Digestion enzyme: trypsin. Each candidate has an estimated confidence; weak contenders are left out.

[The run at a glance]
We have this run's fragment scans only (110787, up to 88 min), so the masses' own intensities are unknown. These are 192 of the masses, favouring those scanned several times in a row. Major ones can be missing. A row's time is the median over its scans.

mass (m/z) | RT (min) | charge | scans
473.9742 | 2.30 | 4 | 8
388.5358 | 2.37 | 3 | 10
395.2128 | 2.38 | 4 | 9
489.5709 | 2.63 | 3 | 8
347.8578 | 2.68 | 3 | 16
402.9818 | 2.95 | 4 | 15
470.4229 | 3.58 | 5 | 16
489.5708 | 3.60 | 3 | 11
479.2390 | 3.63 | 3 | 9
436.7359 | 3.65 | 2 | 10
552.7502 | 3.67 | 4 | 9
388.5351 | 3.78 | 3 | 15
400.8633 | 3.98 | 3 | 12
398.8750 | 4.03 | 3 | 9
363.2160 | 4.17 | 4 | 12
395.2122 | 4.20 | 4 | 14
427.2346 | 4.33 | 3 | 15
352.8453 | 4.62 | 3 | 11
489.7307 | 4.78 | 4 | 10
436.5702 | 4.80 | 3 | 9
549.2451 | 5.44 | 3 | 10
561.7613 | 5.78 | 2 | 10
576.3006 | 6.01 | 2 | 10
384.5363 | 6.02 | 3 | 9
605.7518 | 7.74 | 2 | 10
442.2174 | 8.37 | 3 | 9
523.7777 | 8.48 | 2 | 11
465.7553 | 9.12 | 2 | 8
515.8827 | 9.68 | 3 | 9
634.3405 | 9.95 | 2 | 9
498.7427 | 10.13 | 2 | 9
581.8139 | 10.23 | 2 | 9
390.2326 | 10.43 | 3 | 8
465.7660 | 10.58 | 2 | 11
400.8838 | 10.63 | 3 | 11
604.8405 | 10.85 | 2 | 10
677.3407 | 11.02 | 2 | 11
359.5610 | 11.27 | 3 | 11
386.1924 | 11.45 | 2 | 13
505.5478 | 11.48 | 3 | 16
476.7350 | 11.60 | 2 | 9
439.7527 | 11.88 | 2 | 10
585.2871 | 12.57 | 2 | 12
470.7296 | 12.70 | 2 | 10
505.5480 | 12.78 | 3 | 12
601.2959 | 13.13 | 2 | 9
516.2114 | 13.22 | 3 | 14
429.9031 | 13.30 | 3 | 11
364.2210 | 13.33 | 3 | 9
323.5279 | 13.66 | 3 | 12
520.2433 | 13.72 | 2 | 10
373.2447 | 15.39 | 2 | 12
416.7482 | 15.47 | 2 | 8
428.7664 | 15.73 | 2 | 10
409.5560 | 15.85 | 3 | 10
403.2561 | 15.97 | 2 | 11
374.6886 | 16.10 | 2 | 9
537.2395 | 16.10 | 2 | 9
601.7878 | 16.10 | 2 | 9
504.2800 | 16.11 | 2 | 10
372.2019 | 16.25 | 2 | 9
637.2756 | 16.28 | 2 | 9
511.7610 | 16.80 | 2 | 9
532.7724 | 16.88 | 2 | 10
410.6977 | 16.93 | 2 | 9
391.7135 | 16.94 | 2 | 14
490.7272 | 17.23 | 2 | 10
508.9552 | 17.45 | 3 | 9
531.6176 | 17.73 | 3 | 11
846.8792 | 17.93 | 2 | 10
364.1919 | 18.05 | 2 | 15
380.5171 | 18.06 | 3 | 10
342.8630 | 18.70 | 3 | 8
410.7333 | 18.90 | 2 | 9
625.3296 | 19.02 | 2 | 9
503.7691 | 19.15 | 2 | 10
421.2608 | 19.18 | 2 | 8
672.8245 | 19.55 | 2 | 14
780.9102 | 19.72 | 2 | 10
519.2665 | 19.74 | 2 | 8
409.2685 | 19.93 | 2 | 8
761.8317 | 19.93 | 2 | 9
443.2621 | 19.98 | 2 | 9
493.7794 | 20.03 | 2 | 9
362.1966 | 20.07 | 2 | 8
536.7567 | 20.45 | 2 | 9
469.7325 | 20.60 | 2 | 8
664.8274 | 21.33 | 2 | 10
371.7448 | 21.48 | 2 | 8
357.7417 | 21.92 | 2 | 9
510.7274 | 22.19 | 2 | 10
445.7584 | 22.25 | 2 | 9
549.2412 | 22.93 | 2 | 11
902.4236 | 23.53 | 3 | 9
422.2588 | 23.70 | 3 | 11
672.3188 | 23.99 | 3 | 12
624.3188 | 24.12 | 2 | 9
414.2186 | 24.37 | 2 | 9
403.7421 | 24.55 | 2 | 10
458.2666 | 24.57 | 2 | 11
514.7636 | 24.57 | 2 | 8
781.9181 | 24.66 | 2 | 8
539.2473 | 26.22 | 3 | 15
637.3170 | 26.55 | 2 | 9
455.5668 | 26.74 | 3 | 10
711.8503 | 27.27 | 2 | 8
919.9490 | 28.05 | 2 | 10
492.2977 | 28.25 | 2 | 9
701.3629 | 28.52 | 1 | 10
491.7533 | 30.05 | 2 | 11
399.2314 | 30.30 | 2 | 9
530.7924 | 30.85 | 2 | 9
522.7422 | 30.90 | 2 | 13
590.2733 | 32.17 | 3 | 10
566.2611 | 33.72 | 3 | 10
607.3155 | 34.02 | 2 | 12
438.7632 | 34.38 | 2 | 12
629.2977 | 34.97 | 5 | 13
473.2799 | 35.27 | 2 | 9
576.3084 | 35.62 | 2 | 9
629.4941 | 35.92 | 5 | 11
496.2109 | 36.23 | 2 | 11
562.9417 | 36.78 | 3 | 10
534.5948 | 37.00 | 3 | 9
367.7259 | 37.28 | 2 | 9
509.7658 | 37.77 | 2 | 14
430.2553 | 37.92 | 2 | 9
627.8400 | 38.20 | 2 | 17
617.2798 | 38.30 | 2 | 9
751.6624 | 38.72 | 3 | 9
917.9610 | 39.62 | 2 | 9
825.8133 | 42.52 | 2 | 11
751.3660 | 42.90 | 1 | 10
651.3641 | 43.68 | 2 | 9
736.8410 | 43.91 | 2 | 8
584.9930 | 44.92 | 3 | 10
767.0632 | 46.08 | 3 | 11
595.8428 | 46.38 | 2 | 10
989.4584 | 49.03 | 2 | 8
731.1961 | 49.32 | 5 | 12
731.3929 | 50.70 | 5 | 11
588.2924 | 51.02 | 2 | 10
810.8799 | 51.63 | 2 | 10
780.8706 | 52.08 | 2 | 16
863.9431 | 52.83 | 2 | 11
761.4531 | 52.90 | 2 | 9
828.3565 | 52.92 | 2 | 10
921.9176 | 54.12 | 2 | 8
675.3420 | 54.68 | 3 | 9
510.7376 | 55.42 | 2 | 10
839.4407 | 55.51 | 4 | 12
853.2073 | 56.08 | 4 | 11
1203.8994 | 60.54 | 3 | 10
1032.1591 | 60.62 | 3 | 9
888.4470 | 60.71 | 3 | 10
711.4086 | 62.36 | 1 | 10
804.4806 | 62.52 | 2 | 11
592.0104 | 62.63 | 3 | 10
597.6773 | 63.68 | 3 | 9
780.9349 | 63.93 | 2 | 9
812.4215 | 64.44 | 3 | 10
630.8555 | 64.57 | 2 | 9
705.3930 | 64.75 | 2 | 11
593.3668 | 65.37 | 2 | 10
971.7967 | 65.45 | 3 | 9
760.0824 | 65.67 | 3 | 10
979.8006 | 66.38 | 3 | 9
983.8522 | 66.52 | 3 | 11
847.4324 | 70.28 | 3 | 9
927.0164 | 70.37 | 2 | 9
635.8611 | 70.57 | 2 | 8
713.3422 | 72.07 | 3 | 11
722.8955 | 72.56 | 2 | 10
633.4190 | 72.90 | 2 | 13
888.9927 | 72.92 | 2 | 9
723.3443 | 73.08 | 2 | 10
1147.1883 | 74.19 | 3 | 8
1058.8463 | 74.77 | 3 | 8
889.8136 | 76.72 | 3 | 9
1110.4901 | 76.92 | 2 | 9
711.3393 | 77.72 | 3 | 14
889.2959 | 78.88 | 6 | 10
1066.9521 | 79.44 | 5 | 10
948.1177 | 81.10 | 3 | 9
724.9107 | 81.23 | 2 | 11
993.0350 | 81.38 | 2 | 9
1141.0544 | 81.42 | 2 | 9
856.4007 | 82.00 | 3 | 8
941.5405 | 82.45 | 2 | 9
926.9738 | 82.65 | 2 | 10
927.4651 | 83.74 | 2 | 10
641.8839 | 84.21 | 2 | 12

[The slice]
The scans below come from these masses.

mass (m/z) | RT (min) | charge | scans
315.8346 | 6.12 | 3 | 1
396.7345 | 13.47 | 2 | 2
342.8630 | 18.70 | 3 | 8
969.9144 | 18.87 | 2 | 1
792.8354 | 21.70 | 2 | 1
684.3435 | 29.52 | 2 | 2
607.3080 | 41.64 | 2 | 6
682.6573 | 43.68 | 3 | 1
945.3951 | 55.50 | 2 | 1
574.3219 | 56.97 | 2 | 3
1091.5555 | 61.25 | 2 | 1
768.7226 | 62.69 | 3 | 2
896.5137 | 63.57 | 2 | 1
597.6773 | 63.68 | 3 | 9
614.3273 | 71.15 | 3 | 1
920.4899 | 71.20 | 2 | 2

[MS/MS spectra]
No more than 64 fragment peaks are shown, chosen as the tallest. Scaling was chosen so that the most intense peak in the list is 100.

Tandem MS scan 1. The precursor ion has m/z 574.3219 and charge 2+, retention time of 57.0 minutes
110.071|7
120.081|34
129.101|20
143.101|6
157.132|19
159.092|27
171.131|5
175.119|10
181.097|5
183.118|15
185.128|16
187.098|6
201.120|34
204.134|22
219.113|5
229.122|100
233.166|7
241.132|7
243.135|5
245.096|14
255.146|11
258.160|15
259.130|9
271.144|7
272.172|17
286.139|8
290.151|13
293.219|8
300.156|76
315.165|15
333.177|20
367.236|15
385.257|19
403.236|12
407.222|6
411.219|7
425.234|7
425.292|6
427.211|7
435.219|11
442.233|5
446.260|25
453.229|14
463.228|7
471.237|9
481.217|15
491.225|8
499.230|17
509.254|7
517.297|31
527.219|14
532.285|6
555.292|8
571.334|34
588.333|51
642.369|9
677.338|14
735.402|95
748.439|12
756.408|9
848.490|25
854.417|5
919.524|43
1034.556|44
Best match: IDALFAALEGK
Confidence: very strong
Ions assigned:
735.402  y7
300.156  b3
588.333  y6
1034.556  y10
919.524  y9
120.081  imm(F)
201.120  a2
517.297  y5
446.260  y4
848.490  y8
204.134  y2
129.101  y1-H2O
333.177  y3
157.132  internal-AL-CO
185.128  internal-AL
315.165  y3-H2O
290.151  internal-FAA
403.236  internal-ALFA
219.113  internal-FA
243.135  internal-LE

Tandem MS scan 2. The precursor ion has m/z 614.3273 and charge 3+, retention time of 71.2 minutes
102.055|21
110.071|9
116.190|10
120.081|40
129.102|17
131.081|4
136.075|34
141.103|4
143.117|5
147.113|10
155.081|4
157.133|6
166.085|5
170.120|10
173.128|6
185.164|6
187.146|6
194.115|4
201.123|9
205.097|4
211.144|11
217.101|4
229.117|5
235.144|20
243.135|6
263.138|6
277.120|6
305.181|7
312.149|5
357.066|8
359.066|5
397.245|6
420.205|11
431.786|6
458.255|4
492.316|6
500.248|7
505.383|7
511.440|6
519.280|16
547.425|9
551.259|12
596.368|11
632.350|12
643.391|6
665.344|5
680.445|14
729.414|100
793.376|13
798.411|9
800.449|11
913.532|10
Best match: YVTSSLFELAPLVDSAK picked at isotope +1
Confidence: very strong
Ions assigned:
729.414  y7
120.081  imm(F)
136.075  imm(Y)
102.055  imm(E)
235.144  a2
129.102  y1-H2O
519.280  y5
800.449  y8
211.144  internal-PL
420.205  y4
913.532  y9
147.113  y1
798.411  b7
201.123  y2-NH3
305.181  y3
263.138  b2
277.120  internal-FE
243.135  internal-EL

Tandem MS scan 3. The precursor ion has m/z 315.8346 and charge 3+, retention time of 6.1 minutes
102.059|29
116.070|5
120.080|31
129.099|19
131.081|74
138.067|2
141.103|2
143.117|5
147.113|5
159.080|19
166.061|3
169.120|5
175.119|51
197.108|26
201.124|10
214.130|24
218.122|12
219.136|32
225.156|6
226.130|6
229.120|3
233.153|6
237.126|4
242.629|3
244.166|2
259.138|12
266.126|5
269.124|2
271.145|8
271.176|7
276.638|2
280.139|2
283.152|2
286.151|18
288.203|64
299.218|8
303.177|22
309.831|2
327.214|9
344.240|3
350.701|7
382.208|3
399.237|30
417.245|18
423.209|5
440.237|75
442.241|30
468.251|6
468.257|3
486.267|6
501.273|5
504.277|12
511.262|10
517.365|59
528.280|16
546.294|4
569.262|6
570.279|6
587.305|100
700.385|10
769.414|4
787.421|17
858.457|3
Best match: SASLFHQR
Confidence: very strong
Ions assigned:
587.305  y4
440.237  y3
131.081  a2
175.119  y1
120.080  imm(F)
303.177  y2
286.151  y2-NH3
787.421  y6
201.124  internal-SL
700.385  y5
350.701  y5 2+
570.279  y4-NH3
423.209  y3-NH3
266.126  internal-HQ
769.414  y6-H2O
858.457  y7
309.831  precursor-H2O 3+

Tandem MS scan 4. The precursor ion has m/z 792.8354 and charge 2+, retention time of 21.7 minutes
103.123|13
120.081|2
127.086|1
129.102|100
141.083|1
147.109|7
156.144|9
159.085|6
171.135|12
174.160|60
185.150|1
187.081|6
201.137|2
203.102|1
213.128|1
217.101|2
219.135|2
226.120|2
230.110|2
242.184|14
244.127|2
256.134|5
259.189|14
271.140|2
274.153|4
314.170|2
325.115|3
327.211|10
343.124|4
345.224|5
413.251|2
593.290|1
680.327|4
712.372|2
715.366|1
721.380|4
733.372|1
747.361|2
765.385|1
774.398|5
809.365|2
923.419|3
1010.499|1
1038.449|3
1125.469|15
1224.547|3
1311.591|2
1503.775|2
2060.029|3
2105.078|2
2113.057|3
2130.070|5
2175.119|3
Best match: DASSVSDNESDW[Dioxidation]LK
Confidence: weak
Ions assigned:
129.102  y1-H2O
1125.469  y9
680.327  y5
343.124  b4-H2O
1038.449  y8
1224.547  y10
923.419  y7
809.365  y6
1311.591  y11
593.290  y4

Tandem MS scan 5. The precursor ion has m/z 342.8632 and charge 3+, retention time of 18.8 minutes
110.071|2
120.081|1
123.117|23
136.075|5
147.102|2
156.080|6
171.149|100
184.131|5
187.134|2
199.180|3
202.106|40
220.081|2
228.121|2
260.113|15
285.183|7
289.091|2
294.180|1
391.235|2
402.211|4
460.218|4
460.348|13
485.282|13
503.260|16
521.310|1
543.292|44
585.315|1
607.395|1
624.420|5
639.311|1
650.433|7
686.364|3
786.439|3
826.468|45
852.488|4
Best match: no reliable match

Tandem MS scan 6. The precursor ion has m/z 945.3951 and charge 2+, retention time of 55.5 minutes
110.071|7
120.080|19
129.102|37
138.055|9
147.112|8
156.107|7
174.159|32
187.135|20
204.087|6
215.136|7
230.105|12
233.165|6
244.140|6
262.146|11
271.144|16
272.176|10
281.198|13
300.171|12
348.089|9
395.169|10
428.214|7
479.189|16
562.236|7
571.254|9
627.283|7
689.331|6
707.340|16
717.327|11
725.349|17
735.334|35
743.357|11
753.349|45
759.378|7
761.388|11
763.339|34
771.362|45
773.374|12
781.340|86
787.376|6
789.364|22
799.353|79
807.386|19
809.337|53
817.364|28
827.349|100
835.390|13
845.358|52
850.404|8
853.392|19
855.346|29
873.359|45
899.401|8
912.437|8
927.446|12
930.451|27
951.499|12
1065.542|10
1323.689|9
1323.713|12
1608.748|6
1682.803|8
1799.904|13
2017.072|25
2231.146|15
Best match: none found

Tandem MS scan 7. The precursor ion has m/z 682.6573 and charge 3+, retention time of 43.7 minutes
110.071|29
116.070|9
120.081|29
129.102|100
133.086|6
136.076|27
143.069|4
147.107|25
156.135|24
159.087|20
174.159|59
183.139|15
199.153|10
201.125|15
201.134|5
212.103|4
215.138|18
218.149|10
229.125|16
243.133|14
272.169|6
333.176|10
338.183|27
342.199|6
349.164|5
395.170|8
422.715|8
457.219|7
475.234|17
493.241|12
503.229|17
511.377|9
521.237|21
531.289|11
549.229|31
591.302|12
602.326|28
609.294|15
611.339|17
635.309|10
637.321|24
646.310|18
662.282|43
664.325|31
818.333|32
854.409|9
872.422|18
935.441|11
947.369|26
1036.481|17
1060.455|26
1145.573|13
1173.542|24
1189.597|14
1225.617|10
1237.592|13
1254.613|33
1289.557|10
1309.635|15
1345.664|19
Best match: IGTM[Oxidation]ENPIIIESYDDYR picked at isotope +1
Confidence: strong
Ions assigned:
662.282  b6
818.333  y6
136.076  imm(Y)
338.183  y2
1060.455  y8
947.369  y7
1173.542  y9
872.422  b8
635.309  y10-NH3 2+
854.409  b8-H2O

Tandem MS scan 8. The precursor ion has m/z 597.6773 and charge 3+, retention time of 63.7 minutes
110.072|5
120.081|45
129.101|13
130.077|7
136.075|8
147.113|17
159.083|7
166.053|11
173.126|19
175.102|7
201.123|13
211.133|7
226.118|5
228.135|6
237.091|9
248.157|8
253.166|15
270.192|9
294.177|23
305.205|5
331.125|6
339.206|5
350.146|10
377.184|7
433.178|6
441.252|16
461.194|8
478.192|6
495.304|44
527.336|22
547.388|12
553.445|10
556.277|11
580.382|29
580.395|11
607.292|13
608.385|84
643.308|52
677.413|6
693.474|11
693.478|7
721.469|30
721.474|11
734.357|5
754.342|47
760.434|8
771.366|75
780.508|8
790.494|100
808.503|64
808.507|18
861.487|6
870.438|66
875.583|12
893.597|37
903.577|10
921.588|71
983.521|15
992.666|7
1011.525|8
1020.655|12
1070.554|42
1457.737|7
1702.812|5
Best match: IRPQLLSLVQSDFFK
Confidence: very strong
Ions assigned:
790.494  b7-H2O
608.385  b5
771.366  y6
921.588  b8
870.438  y7
808.503  b7
643.308  y5
754.342  y6-NH3
120.081  imm(F)
495.304  b4
1070.554  y9
893.597  a8
294.177  y2
147.113  y1
441.252  y3
983.521  y8
253.166  b2-NH3
201.123  internal-LS
129.101  y1-H2O
1020.655  b9
580.395  a5
721.474  b6
556.277  y4
903.577  b8-H2O
270.192  b2
780.508  a7
248.157  b4 2+
377.184  y6-H2O 2+
992.666  a9
693.478  a6
228.135  internal-VQ
331.125  internal-QSD
478.192  internal-QSDF
226.118  internal-PQ
339.206  internal-PQL

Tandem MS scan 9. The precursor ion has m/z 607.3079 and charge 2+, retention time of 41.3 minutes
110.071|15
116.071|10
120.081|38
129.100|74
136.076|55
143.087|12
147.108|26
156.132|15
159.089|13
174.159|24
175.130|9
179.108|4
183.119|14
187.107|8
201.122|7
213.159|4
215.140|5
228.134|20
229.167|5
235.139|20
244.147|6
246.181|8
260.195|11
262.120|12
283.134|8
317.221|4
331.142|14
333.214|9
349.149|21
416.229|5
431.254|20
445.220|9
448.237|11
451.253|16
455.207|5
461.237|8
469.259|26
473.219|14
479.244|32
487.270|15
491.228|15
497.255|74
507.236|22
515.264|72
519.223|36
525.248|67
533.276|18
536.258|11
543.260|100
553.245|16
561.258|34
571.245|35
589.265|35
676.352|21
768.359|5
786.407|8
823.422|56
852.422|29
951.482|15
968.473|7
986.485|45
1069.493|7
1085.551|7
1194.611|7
Best match: GAVYFDIDSVK
Confidence: very strong
Ions assigned:
823.422  y7
136.076  imm(Y)
986.485  y8
120.081  imm(F)
676.352  y6
228.134  b3
448.237  y4
333.214  y3
246.181  y2
1085.551  y9
968.473  y8-H2O

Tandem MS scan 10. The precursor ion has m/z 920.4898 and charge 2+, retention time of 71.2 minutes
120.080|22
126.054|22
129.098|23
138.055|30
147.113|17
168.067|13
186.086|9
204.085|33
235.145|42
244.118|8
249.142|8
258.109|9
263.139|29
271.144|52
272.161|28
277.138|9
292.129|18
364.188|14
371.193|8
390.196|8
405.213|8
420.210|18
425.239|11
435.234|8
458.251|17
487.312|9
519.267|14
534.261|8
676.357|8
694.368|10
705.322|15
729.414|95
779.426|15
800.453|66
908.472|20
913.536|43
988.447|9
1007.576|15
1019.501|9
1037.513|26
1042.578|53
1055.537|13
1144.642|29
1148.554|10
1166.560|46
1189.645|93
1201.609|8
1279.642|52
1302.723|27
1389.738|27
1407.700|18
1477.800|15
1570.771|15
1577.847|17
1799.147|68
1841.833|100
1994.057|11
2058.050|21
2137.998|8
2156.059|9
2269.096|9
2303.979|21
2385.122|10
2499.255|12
Best match: YVTSSLFELAPLVDSAK
Confidence: very strong
Ions assigned:
729.414  y7
1189.645  y11
800.453  y8
1042.578  y10
913.536  y9
235.145  a2
263.139  b2
1302.723  y12
120.080  imm(F)
420.210  y4
1577.847  y15
147.113  y1
364.188  b3
425.239  internal-PLVD

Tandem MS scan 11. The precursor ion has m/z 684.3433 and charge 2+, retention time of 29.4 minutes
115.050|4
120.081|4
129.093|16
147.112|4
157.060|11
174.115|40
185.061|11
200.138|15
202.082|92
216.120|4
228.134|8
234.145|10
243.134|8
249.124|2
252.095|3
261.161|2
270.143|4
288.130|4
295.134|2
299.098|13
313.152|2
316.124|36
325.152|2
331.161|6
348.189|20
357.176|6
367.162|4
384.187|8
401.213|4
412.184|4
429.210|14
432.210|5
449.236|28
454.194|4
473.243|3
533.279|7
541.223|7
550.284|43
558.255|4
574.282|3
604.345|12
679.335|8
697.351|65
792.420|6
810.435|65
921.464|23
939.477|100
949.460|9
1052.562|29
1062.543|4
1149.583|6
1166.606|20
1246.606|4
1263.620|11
Best match: NSNIELFTTNSK
Confidence: very strong
Ions assigned:
939.477  y8
202.082  b2
697.351  y6
810.435  y7
550.284  y5
316.124  b3
1052.562  y9
449.236  y4
921.464  y8-H2O
348.189  y3
1166.606  y10
200.138  internal-NI-CO
429.210  b4
299.098  b3-NH3
234.145  y2
679.335  y6-H2O
228.134  internal-NI
243.134  internal-IE
541.223  b5-NH3
357.176  internal-NIE
792.420  y7-H2O
331.161  y3-NH3
1149.583  y10-NH3
432.210  y4-NH3
401.213  a4
558.255  b5
147.112  y1
412.184  b4-NH3
120.081  imm(F)
288.130  a3
261.161  internal-LF
249.124  internal-FT

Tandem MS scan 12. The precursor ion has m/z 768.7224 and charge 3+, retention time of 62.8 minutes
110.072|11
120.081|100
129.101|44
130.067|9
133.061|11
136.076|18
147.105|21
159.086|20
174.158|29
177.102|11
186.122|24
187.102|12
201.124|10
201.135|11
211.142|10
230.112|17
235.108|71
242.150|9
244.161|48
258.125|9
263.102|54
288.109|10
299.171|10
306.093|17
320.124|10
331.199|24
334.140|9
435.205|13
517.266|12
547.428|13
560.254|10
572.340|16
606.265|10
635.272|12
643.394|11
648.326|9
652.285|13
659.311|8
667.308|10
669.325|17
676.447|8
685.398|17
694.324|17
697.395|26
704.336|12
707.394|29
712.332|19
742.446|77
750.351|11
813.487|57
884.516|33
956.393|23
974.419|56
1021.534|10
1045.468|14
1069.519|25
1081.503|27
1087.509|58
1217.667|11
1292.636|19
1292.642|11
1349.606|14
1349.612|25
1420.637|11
Best match: DFLGDTHSTIFDAAAGIQLSPK
Confidence: strong
Ions assigned:
120.081  imm(F)
742.446  y7
235.108  a2
1087.509  b10
813.487  y8
974.419  b9
263.102  b2
244.161  y2
129.101  y1-H2O
884.516  y9
707.394  y14-H2O 2+
331.199  y3
956.393  b9-H2O
572.340  y5
1349.606  b12
110.072  imm(H)
1217.667  y12
1420.637  b13
1021.534  y20 2+
201.124  internal-LS
299.171  internal-GIQ
242.150  internal-IQ
334.140  internal-FDA

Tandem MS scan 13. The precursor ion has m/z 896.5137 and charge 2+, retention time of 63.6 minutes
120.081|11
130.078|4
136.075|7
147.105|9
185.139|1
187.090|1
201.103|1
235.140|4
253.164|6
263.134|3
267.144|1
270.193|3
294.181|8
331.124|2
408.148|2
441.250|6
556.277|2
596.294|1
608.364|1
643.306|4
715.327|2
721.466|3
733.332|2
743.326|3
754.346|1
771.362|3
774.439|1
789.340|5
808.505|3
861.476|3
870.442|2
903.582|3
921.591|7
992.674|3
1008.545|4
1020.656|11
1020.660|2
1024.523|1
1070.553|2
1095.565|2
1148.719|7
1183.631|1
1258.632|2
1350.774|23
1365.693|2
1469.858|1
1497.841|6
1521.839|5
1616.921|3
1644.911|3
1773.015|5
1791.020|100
Best match: IRPQLLSLVQSDFFK picked at isotope +1
Confidence: very strong
Ions assigned:
1791.020  precursor
1350.774  b12
120.081  imm(F)
1020.656  b9
294.181  y2
921.591  b8
1148.719  b10
1497.841  b13
253.164  b2-NH3
441.250  y3
1521.839  y13
643.306  y5
771.362  y6
1644.911  b14
270.193  b2
903.582  b8-H2O
721.466  b6
808.505  b7
1616.921  a14
870.442  y7
1070.553  y9
556.277  y4
331.124  internal-QSD
754.346  y6-NH3
1183.631  y10

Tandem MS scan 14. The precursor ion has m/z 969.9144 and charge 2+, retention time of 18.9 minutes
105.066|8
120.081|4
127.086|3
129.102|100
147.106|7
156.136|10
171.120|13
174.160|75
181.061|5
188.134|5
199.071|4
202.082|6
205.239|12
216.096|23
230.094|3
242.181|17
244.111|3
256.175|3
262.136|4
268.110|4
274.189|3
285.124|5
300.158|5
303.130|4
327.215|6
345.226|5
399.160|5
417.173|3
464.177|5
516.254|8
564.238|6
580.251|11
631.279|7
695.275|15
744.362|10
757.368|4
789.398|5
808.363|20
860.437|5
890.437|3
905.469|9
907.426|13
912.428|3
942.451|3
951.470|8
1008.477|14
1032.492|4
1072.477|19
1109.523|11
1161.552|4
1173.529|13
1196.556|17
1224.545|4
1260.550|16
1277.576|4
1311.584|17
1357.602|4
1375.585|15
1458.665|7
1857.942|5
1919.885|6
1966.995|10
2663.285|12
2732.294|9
Best match: SQSNFDSTTYLDNGM[Oxidation]SR
Confidence: very strong
Ions assigned:
216.096  b2
808.363  y7
1072.477  y9
1311.584  y12-CH4SO
1196.556  y11-CH4SO
1260.550  y11
1375.585  y12
695.275  y6
1008.477  y9-CH4SO
907.426  y8-CH4SO
1173.529  y10
1109.523  y10-CH4SO
580.251  y5
744.362  y7-CH4SO
516.254  y5-CH4SO
631.279  y6-CH4SO
564.238  b5
399.160  b4-H2O
464.177  internal-SNFD
285.124  b3-H2O
303.130  b3
199.071  b2-NH3
120.081  imm(F)
417.173  b4

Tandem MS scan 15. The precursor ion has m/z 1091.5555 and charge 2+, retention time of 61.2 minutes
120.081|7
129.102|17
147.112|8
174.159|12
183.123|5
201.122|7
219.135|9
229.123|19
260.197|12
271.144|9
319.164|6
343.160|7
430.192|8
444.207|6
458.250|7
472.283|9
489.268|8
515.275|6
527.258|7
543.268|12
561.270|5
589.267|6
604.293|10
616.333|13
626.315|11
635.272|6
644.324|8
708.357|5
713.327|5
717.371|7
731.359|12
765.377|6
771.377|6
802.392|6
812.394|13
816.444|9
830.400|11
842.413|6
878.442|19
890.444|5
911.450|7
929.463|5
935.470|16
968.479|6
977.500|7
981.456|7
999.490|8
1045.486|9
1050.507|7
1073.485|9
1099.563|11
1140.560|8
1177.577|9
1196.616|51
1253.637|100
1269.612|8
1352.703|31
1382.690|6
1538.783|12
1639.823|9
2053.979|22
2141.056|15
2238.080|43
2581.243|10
Best match: VADSGITWVGPPADVIDAVGDK
Confidence: very strong
Ions assigned:
1253.637  y13
1196.616  y12
1352.703  y14
129.102  y1-H2O
812.394  b8-H2O
616.333  a7
1538.783  y15
543.268  b6
1099.563  y11
830.400  b8
626.315  b7-H2O
604.293  y6
1639.823  y16
816.444  y8
430.192  b5
489.268  y5
644.324  b7
147.112  y1
343.160  internal-DAVG
911.450  b9-H2O
717.371  y7
968.479  b10-H2O
319.164  y3
929.463  b9

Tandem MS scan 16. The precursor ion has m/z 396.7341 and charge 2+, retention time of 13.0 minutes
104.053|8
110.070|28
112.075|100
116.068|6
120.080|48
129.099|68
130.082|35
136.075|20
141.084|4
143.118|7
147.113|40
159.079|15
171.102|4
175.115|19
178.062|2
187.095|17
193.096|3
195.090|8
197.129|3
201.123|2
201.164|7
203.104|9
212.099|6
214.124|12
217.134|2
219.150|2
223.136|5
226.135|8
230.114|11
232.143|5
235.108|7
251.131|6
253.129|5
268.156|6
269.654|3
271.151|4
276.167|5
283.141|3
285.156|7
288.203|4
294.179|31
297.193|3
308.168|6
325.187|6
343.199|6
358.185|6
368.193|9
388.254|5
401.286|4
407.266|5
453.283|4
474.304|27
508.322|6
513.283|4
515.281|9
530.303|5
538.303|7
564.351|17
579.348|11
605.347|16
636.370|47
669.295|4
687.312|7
Best match: NVATLFK
Confidence: very strong
Ions assigned:
120.080  imm(F)
147.113  y1
294.179  y2
579.348  y5
368.193  b4-H2O
285.156  b3
508.322  y4
407.266  y3

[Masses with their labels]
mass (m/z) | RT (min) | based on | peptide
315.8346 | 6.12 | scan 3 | SASLFHQR
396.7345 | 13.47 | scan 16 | NVATLFK
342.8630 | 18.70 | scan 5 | unknown
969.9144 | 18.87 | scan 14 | SQSNFDSTTYLDNGM[Oxidation]SR
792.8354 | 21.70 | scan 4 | DASSVSDNESDW[Dioxidation]LK (only a guess)
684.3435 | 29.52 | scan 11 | NSNIELFTTNSK
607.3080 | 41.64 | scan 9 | GAVYFDIDSVK
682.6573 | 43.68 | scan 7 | IGTM[Oxidation]ENPIIIESYDDYR picked at isotope +1
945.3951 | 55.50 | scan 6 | unknown
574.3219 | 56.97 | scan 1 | IDALFAALEGK
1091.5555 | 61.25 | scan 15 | VADSGITWVGPPADVIDAVGDK
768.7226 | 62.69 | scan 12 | DFLGDTHSTIFDAAAGIQLSPK
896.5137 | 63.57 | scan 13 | IRPQLLSLVQSDFFK picked at isotope +1
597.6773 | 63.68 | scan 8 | IRPQLLSLVQSDFFK
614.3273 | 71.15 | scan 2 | YVTSSLFELAPLVDSAK picked at isotope +1
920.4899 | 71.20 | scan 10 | YVTSSLFELAPLVDSAK